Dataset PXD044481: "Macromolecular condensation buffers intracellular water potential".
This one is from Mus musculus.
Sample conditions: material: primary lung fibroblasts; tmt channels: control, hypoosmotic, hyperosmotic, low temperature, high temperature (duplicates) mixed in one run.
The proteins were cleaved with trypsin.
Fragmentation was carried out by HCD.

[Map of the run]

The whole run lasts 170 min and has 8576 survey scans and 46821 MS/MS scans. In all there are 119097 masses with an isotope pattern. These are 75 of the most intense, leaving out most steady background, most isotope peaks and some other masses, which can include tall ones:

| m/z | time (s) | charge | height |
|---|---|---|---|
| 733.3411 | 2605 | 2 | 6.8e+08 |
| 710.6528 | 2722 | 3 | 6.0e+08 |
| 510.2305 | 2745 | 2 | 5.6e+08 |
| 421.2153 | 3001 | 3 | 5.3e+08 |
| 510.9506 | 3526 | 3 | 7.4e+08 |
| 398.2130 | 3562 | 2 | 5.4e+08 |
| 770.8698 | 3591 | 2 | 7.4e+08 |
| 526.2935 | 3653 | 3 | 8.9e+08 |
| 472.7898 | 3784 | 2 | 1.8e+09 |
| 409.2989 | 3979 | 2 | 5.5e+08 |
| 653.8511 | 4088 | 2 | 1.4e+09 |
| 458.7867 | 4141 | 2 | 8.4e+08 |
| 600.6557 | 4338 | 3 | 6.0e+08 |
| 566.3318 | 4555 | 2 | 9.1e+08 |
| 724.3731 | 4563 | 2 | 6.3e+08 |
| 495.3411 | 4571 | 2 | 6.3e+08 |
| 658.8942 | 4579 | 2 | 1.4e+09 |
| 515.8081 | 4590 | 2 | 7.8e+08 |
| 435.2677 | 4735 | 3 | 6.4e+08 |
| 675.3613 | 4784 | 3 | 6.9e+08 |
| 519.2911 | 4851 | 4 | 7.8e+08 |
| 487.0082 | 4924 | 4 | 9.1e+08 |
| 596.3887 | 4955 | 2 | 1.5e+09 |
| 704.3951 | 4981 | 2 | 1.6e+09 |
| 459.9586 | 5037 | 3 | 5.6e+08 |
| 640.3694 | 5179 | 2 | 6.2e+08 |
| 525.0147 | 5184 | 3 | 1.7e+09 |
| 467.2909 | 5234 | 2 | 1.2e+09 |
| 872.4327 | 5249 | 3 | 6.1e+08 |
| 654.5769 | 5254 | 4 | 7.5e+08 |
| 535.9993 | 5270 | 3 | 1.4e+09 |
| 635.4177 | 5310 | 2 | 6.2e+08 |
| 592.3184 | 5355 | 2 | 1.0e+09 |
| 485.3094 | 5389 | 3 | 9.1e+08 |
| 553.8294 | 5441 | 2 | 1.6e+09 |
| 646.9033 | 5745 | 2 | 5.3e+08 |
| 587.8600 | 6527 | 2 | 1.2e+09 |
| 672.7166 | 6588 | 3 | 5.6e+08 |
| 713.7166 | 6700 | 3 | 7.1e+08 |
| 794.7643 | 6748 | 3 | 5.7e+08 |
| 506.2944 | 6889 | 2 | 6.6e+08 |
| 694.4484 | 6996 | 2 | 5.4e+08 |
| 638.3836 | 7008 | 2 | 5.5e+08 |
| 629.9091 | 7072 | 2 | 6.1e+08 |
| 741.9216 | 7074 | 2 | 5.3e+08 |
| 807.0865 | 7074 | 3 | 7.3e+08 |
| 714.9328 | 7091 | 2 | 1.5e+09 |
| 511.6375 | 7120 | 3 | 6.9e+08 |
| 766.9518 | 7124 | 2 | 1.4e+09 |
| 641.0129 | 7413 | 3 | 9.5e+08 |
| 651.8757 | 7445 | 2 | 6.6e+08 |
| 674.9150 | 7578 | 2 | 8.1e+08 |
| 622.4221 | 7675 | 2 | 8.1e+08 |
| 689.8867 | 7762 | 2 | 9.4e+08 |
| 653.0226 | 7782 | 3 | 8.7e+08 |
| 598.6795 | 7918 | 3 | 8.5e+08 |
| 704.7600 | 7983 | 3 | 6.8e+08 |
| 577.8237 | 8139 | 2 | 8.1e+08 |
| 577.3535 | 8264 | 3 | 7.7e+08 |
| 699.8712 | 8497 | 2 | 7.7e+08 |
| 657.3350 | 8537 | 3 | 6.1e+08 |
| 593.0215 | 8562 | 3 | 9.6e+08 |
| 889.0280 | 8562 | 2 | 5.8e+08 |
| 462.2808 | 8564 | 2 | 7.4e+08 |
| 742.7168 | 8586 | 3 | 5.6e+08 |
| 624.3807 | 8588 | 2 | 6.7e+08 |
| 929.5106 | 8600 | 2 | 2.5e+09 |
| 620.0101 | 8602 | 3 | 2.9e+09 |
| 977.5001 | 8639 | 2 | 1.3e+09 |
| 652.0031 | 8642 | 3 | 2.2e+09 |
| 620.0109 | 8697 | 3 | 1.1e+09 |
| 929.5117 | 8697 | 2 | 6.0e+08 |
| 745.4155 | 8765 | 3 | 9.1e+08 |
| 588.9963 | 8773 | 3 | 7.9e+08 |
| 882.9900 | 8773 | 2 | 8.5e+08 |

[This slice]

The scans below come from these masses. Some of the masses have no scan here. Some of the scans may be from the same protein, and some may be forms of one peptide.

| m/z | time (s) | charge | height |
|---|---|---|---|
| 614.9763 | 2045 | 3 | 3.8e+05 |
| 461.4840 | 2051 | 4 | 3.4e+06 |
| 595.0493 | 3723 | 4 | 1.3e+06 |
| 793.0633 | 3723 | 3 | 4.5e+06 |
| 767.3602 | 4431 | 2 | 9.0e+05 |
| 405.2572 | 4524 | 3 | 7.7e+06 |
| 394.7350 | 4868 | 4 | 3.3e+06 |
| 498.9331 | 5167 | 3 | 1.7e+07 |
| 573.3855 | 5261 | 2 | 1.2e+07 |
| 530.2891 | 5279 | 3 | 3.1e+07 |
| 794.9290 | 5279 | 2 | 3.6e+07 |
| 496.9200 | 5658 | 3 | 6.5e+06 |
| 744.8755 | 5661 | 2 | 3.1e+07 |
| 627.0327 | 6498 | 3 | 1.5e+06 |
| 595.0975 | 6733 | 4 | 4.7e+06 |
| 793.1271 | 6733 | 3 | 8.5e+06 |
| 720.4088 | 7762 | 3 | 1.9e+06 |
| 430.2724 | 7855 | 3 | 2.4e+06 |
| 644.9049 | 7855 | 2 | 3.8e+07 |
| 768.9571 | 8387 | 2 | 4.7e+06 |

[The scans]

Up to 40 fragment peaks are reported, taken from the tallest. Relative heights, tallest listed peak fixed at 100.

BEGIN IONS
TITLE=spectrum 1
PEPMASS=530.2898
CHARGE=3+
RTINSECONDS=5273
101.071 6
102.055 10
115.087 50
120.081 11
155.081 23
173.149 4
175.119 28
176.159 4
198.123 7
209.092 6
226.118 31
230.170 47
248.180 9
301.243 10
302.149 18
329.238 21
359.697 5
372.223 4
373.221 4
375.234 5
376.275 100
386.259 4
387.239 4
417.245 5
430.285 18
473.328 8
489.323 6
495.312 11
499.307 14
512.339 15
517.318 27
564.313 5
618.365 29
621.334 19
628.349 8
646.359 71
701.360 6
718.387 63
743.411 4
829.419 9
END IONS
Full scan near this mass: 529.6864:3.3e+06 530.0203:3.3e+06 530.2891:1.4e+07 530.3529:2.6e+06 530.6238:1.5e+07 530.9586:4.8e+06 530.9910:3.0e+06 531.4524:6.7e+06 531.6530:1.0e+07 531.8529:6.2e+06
Assignment: (tmt)-VTSEPQPGFLER
Estimated probability: 0.99
Close rivals: none found
Peak annotations: 101.07 imm. Q | 102.06 imm. E | 120.08 imm. F | 155.08 PG internal | 175.12 y1+ | 198.12 PQ-CO internal | 226.12 PQ internal | 230.17 whole tag | 301.24 a1+ | 302.15 PGF internal | 329.24 b1+ | 359.70 y6++ | 417.25 y3+ | 430.29 b2+ | 489.32 a3+ | 499.31 b3-H2O+ | 517.32 b3+ | 564.31 y4+ | 618.37 a4+ | 621.33 y5+ | 628.35 b4-H2O+ | 646.36 b4+ | 701.36 y6-NH3+ | 718.39 y6+ | 743.41 b5+ | 829.42 y7-NH3+

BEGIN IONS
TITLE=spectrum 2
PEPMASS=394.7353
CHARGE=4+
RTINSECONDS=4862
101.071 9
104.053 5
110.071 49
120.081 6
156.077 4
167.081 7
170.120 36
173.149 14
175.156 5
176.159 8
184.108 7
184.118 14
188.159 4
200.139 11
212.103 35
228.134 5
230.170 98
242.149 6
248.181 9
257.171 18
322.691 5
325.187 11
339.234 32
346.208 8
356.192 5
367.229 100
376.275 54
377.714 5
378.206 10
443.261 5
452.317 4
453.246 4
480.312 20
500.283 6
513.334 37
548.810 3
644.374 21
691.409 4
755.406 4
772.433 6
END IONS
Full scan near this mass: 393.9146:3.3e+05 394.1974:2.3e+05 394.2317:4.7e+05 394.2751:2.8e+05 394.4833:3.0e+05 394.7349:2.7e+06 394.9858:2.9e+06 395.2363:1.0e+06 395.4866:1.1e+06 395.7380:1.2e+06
Assignment: (tmt)-HLPNLQMHK(tmt)
Estimated probability: 0.99
Close rivals: none found
Peak annotations: 101.07 imm. Q | 104.05 imm. M | 110.07 imm. H | 184.11 PN-CO internal | 184.12 b1++ | 200.14 NL-CO internal | 212.10 PN internal | 228.13 NL internal | 230.17 whole tag | 242.15 LQ internal | 257.17 y2++ | 322.69 y3++ | 325.19 LPN internal | 339.23 a1+ | 346.21 b4++ | 356.19 NLQ internal | 367.23 b1+ | 376.28 y1+ | 378.21 y4-NH3++ | 443.26 y5++ | 452.32 a2+ | 453.25 PNLQ internal | 480.31 b2+ | 500.28 y6++ | 513.33 y2+ | 548.81 y7++ | 644.37 y3+ | 691.41 b4+ | 755.41 y4-NH3+ | 772.43 y4+

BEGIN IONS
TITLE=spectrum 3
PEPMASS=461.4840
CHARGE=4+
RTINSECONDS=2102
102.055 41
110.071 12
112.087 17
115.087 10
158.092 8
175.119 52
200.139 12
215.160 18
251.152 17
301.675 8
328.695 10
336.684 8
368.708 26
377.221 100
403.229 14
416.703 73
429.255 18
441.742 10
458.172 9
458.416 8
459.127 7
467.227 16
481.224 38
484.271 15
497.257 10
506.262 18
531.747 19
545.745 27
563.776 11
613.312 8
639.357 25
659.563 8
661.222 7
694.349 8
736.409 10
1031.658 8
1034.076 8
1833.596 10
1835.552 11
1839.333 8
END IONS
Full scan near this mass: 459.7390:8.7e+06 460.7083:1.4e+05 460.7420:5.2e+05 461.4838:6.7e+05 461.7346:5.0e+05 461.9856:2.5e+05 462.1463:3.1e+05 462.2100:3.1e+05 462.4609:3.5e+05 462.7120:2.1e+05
Assignment: (tmt)-RDESDEEPPRVER
Estimated probability: 0.99
Close rivals: none found
Peak annotations: 102.06 imm. E | 112.09 imm. R-NH3 | 158.09 y1-NH3+ | 175.12 y1+ | 251.15 b2++ | 328.70 y5++ | 368.71 y6-NH3++ | 377.22 y6++ | 403.23 y3+ | 416.70 b5++ | 441.74 y7++ | 481.22 b6++ | 484.27 b2-NH3+ | 497.26 y8-H2O++ | 506.26 y8++ | 545.75 b7++ | 563.78 y9++ | 613.31 b3-NH3+ | 639.36 y5-NH3+ | 736.41 y6-NH3+

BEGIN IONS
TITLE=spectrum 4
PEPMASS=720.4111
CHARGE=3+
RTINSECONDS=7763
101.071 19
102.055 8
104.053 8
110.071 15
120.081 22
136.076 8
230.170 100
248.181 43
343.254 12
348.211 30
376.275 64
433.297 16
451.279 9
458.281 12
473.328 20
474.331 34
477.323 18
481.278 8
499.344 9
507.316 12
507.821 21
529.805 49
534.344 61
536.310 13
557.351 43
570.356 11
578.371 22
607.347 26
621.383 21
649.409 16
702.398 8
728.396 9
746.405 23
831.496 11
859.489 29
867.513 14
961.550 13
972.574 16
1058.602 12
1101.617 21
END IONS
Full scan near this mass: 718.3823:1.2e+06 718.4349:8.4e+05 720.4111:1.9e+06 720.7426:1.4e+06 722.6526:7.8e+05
Assignment: (tmt)-IGVC(cam)SLLEPPSQATTK(tmt)
Estimated probability: 0.99
Close rivals: none found
Peak annotations: 101.07 imm. Q | 102.06 imm. E | 230.17 whole tag | 343.25 b1+ | 376.28 y1+ | 477.32 y2+ | 481.28 y7++ | 499.34 b3+ | 529.81 y8++ | 578.37 y3+ | 649.41 y4+ | 728.40 b5-H2O+ | 746.41 b5+ | 831.50 a6+ | 859.49 b6+ | 961.55 y7+ | 972.57 b7+ | 1058.60 y8+ | 1101.62 b8+

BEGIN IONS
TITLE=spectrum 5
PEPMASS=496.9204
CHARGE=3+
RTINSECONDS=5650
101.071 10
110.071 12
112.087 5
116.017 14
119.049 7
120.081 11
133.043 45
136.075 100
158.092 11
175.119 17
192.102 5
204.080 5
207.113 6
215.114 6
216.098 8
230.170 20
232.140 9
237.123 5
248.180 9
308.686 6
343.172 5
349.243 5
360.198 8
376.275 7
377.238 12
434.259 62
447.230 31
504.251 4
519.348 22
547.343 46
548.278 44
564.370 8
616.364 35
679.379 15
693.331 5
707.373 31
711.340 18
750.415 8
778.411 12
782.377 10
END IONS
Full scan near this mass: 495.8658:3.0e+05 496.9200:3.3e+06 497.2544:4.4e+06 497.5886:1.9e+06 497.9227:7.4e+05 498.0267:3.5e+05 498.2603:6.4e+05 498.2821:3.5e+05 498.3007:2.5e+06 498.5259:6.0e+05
Assignment: (tmt)-FGLC(cam)AYTSQGR
Estimated probability: 0.99
Close rivals: none found
Peak annotations: 101.07 imm. Q | 112.09 imm. R-NH3 | 120.08 imm. F | 133.04 imm. C(cam) | 136.08 imm. Y | 158.09 y1-NH3+ | 175.12 y1+ | 215.11 y2-NH3+ | 216.10 SQ internal | 230.17 whole tag | 232.14 y2+ | 343.17 y3-NH3+ | 349.24 a1+ | 360.20 y3+ | 377.24 b1+ | 434.26 b2+ | 447.23 y4+ | 519.35 a3+ | 547.34 b3+ | 548.28 y5+ | 679.38 a4+ | 693.33 y6-H2O+ | 707.37 b4+ | 711.34 y6+ | 750.42 a5+ | 778.41 b5+ | 782.38 y7+

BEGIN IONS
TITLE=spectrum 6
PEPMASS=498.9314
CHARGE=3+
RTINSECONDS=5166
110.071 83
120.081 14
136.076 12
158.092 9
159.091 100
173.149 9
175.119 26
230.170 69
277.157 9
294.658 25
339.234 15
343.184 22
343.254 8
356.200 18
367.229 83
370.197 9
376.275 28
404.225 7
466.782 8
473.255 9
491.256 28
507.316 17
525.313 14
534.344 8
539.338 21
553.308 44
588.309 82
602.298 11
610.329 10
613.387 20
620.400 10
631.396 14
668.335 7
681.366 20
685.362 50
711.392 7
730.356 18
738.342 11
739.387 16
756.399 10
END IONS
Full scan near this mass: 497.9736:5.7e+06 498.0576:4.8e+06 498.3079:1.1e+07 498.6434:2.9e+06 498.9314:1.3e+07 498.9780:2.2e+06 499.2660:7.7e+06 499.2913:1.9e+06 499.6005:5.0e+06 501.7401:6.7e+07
Assignment: (tmt)-HWWAPPSASAR
Estimated probability: 0.99
Close rivals: none found
Peak annotations: 110.07 imm. H | 158.09 y1-NH3+ | 159.09 imm. W | 175.12 y1+ | 230.17 whole tag | 277.16 b2++ | 294.66 y6++ | 339.23 a1+ | 343.18 y7++ | 367.23 b1+ | 370.20 b3++ | 404.23 y4+ | 491.26 y5+ | 525.31 a2+ | 553.31 b2+ | 588.31 y6+ | 668.34 y7-NH3+ | 685.36 y7+ | 711.39 a3+ | 739.39 b3+ | 756.40 y8+

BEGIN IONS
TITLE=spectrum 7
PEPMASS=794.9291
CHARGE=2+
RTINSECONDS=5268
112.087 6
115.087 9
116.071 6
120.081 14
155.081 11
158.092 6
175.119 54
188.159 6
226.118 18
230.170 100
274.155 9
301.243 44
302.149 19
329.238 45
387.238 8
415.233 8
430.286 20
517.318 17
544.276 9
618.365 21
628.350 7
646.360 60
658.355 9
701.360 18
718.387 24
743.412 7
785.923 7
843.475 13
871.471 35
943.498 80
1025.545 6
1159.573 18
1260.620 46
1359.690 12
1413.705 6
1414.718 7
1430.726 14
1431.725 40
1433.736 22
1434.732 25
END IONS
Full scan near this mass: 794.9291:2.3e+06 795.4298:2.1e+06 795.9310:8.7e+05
Same neutral mass as scan 1, at another charge and at about the same time. Shared peaks include that scan's b1+, b2+, b3+, b4+, b5+, y1+ and y6+.
Assignment: (tmt)-VTSEPQPGFLER
Estimated probability: 0.99
Close rivals: none found
Peak annotations: 112.09 imm. R-NH3 | 120.08 imm. F | 155.08 PG internal | 158.09 y1-NH3+ | 175.12 y1+ | 226.12 PQ internal | 230.17 whole tag | 301.24 a1+ | 302.15 PGF internal | 329.24 b1+ | 415.23 PGFL internal | 430.29 b2+ | 517.32 b3+ | 544.28 PGFLE internal | 618.37 a4+ | 628.35 b4-H2O+ | 646.36 b4+ | 701.36 y6-NH3+ | 718.39 y6+ | 743.41 b5+ | 785.92 precursor-H2O++ | 843.48 a6+ | 871.47 b6+ | 943.50 y8+ | 1025.55 b8+ | 1159.57 y10+ | 1260.62 y11+

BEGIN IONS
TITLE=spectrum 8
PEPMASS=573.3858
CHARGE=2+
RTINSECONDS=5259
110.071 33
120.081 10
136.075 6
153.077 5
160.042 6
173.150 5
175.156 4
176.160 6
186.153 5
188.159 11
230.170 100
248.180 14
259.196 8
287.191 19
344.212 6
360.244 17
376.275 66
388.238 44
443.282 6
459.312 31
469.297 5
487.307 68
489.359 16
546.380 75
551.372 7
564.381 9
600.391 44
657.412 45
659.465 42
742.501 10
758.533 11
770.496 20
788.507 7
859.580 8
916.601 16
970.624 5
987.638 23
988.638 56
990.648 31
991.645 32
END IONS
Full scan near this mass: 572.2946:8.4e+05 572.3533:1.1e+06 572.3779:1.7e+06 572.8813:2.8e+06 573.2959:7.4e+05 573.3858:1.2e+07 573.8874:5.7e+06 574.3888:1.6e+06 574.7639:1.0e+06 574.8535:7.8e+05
Assignment: (tmt)-GTVIGIK(tmt)
Estimated probability: 0.50
Close rivals: (tmt)-GTVLGIK(tmt) 0.45
The I/L forms fit the peaks equally well.
Peak annotations for the first candidate: 230.17 whole tag | 259.20 a1+ | 287.19 b1+ | 360.24 a2+ | 376.28 y1+ | 388.24 b2+ | 459.31 a3+ | 469.30 b3-H2O+ | 487.31 b3+ | 489.36 y2+ | 546.38 y3+ | 564.38 precursor-H2O++ | 600.39 b4+ | 657.41 b5+ | 659.47 y4+ | 742.50 a6+ | 758.53 y5+ | 770.50 b6+ | 859.58 y6+

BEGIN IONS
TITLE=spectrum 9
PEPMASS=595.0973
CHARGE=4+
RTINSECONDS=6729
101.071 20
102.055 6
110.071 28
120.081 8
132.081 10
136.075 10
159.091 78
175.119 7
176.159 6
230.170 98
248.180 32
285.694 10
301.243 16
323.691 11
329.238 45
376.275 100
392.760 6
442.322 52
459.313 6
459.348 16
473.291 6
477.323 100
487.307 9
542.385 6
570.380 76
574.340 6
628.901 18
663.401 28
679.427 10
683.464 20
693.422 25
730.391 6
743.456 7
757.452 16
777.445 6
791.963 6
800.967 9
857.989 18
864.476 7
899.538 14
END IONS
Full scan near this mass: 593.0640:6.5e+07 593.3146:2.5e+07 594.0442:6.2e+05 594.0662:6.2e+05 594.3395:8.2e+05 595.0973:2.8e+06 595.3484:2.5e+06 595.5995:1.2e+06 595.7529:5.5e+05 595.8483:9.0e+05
Assignment: (tmt)-VIQLTDK(tmt)EQSNWTK(tmt)
Estimated probability: 0.99
Close rivals: none found
Peak annotations: 101.07 imm. Q | 102.06 imm. E | 159.09 imm. W | 230.17 whole tag | 301.24 a1+ | 323.69 y3-NH3++ | 329.24 b1+ | 376.28 y1+ | 442.32 b2+ | 459.31 y2-H2O+ | 473.29 DK(tmt) internal | 477.32 y2+ | 487.31 K(tmt)E internal | 542.39 a3+ | 570.38 b3+ | 574.34 TDK(tmt) internal | 628.90 b7++ | 663.40 y3+ | 683.46 b4+ | 693.42 b8++ | 730.39 DK(tmt)EQ internal | 757.45 b9++ | 777.45 y4+ | 791.96 b10-H2O++ | 800.97 b10++ | 857.99 b11++ | 864.48 y5+ | 899.54 b6+

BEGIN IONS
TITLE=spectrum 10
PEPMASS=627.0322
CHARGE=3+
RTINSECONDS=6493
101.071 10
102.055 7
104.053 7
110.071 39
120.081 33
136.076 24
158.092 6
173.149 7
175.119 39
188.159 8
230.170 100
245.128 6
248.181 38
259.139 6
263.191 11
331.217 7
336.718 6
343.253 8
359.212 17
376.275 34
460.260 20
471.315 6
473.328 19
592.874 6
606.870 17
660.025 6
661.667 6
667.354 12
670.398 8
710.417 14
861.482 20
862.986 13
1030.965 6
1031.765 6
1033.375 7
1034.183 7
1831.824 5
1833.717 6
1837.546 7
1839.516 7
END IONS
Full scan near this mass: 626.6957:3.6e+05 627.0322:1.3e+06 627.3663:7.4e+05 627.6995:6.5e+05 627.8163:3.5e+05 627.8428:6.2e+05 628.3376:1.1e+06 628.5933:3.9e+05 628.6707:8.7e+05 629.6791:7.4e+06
Assignment: (tmt)-ETPLQGK(tmt)PFFTR
Estimated probability: 0.90
Close rivals: none found
Peak annotations: 101.07 imm. Q | 102.06 imm. E | 120.08 imm. F | 158.09 y1-NH3+ | 175.12 y1+ | 230.17 whole tag | 259.14 y2-NH3+ | 331.22 a1+ | 359.21 b1+ | 460.26 b2+ | 606.87 b7++ | 667.35 y5+ | 670.40 b4+ | 710.42 y10++

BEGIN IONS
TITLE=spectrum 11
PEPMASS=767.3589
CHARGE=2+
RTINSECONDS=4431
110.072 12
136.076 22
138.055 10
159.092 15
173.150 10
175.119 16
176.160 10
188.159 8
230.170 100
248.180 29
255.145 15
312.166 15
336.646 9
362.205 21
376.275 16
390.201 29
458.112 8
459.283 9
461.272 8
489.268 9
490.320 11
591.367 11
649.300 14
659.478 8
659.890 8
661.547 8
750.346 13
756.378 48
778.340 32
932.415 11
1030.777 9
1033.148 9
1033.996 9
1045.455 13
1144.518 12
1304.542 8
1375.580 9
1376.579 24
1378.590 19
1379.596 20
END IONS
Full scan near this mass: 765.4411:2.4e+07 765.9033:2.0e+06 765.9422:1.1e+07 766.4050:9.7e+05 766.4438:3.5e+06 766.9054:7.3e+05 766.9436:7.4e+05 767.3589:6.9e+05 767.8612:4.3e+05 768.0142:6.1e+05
Assignment: (tmt)-C(cam)VC(cam)EPGWSGPR
Estimated probability: 0.99
Close rivals: none found
Peak annotations: 159.09 imm. W | 175.12 y1+ | 230.17 whole tag | 255.15 y2-NH3+ | 312.17 y3-NH3+ | 362.21 a1+ | 390.20 b1+ | 461.27 a2+ | 489.27 b2+ | 649.30 b3+ | 750.35 a4+ | 756.38 y7+ | 778.34 b4+ | 932.42 b6+ | 1045.46 y9+ | 1144.52 y10+

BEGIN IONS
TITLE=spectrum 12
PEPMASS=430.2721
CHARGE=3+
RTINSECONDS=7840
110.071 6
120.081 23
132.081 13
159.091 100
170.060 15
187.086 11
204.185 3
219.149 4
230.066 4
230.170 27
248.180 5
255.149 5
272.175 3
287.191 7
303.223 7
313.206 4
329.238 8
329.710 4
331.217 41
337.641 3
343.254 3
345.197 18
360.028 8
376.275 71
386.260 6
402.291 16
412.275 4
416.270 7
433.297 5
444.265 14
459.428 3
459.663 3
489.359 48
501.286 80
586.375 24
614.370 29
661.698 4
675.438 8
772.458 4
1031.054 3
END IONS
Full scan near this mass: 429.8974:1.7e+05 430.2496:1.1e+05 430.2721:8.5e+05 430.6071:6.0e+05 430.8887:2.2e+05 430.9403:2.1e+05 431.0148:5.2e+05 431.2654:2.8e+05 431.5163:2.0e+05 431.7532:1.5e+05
Assignment: (tmt)-DVGIWLK(tmt)
Estimated probability: 0.98
Close rivals: none found
Peak annotations: 159.09 imm. W | 230.17 whole tag | 329.71 y3-NH3++ | 345.20 b1+ | 376.28 y1+ | 416.27 a2+ | 444.27 b2+ | 489.36 y2+ | 501.29 b3+ | 586.38 a4+ | 614.37 b4+ | 675.44 y3+

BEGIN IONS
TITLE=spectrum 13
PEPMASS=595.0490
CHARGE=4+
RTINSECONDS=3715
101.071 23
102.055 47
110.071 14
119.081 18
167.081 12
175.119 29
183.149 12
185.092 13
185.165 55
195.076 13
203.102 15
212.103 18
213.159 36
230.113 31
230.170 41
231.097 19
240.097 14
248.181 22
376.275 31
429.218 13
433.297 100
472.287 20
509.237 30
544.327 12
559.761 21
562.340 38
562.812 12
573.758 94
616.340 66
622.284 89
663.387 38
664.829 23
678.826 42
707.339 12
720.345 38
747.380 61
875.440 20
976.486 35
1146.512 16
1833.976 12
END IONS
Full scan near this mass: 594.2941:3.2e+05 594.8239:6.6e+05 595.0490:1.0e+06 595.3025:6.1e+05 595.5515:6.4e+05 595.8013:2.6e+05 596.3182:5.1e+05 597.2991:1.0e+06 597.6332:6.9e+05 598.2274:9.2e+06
Assignment: (tmt)-DREEEEEPLTEQTEGK(tmt)
Estimated probability: 0.99
Close rivals: none found
Peak annotations: 101.07 imm. Q | 102.06 imm. E | 203.10 TE-CO internal | 212.10 QT-H2O internal | 230.11 QT internal | 230.17 whole tag | 231.10 TE internal | 376.28 y1+ | 433.30 y2+ | 509.24 b6++ | 544.33 y3-H2O+ | 562.34 y3+ | 573.76 b7++ | 616.34 y9++ | 622.28 b8++ | 663.39 y4+ | 678.83 b9++ | 720.35 b10-H2O++ | 1146.51 b7+

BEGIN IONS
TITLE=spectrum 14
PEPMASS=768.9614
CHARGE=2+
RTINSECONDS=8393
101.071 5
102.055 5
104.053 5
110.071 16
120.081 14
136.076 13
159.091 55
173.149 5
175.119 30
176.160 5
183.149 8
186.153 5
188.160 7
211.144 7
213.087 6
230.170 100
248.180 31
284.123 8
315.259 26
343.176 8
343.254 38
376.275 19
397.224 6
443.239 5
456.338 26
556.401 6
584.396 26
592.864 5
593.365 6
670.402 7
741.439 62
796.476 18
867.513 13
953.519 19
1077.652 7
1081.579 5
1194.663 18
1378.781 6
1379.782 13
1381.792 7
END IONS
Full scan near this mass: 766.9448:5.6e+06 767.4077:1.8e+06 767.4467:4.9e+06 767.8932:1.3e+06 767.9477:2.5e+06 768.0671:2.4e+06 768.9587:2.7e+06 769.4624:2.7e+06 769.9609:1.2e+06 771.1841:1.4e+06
Assignment: (tmt)-ILQPDAPLWVR
Estimated probability: 0.99
Close rivals: none found
Peak annotations: 101.07 imm. Q | 159.09 imm. W | 175.12 y1+ | 183.15 PL-CO internal | 211.14 PL internal | 213.09 PD internal | 230.17 whole tag | 284.12 PDA internal | 315.26 a1+ | 343.25 b1+ | 397.22 PLW internal | 443.24 y3-NH3+ | 456.34 b2+ | 556.40 a3+ | 584.40 b3+ | 670.40 y5+ | 741.44 y6+ | 796.48 b5+ | 867.51 b6+ | 953.52 y8+ | 1077.65 b8+ | 1081.58 y9+ | 1194.66 y10+

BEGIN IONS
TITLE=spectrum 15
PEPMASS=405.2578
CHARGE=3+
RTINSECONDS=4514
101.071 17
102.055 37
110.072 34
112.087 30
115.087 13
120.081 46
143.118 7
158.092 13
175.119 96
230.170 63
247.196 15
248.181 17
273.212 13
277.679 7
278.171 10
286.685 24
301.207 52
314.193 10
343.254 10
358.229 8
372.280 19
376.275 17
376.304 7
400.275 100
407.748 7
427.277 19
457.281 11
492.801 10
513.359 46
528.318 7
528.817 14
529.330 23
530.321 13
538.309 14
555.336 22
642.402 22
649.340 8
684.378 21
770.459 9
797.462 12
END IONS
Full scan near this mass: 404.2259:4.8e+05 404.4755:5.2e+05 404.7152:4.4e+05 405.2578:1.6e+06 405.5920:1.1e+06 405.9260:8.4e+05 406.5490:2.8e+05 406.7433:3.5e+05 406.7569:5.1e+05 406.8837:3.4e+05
Assignment: (tmt)-AVLEQLRR
Estimated probability: 0.99
Close rivals: none found
Peak annotations: 101.07 imm. Q | 102.06 imm. E | 112.09 imm. R-NH3 | 158.09 y1-NH3+ | 175.12 y1+ | 230.17 whole tag | 273.21 a1+ | 278.17 y4-NH3++ | 286.69 y4++ | 301.21 b1+ | 314.19 y2-NH3+ | 372.28 a2+ | 400.28 b2+ | 407.75 y6++ | 427.28 y3-NH3+ | 457.28 y7++ | 513.36 b3+ | 555.34 y4-NH3+ | 642.40 b4+ | 684.38 y5-NH3+ | 770.46 b5+ | 797.46 y6-NH3+

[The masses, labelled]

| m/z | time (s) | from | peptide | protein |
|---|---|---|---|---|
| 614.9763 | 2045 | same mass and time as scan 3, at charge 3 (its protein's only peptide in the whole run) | (tmt)-RDESDEEPPRVER | Kiaa1671 (rests on one peptide) |
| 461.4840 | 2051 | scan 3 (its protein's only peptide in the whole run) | (tmt)-RDESDEEPPRVER | Kiaa1671 (rests on one peptide) |
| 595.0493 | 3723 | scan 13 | (tmt)-DREEEEEPLTEQTEGK(tmt) | Wdr81 |
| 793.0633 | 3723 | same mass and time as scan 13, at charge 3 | (tmt)-DREEEEEPLTEQTEGK(tmt) | Wdr81 |
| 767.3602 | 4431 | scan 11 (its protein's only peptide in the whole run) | (tmt)-C(cam)VC(cam)EPGWSGPR | Notch3 (rests on one peptide) |
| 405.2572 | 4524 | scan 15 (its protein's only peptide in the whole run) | (tmt)-AVLEQLRR | Stau1 (rests on one peptide) |
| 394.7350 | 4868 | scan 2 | (tmt)-HLPNLQMHK(tmt) | Tp53bp1 |
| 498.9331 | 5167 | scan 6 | (tmt)-HWWAPPSASAR | Lemd2 |
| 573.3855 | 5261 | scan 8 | (tmt)-GTVIGIK(tmt) (I or L uncertain) | Xrn1 (or a close relative) |
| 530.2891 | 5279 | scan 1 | (tmt)-VTSEPQPGFLER | Tmem43 |
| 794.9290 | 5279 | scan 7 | (tmt)-VTSEPQPGFLER | Tmem43 |
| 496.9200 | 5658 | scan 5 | (tmt)-FGLC(cam)AYTSQGR | Vars1 |
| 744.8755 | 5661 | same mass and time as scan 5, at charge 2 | (tmt)-FGLC(cam)AYTSQGR | Vars1 |
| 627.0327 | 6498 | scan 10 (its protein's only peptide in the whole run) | (tmt)-ETPLQGK(tmt)PFFTR | Magi1 (rests on one peptide) |
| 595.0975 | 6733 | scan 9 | (tmt)-VIQLTDK(tmt)EQSNWTK(tmt) | Xrn1 |
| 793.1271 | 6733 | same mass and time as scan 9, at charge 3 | (tmt)-VIQLTDK(tmt)EQSNWTK(tmt) | Xrn1 |
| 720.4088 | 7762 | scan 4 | (tmt)-IGVC(cam)SLLEPPSQATTK(tmt) | Wdr81 |
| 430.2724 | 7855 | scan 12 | (tmt)-DVGIWLK(tmt) | Lemd2 |
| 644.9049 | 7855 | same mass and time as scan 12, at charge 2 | (tmt)-DVGIWLK(tmt) | Lemd2 |
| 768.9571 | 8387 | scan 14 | (tmt)-ILQPDAPLWVR | Wdr81 |

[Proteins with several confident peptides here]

- Scans 4, 13 and 14: 3 peptides of WD repeat-containing protein 81 (Wdr81, Q5ND34). These scans cover residues 785-795, 1194-1209 and 1884-1899 of its 1934 residues.
- Scans 6 and 12: 2 peptides of LEM domain-containing protein 2 (Lemd2, Q6DVA0). These scans cover residues 169-179 and 341-347 of its 511 residues.
- Scans 8 and 9: 2 peptides of 5'-3' exoribonuclease 1 (Xrn1, P97789). These scans cover residues 759-772 and 1124-1130 of its 1719 residues. 1 of the peptides could also come from a close relative.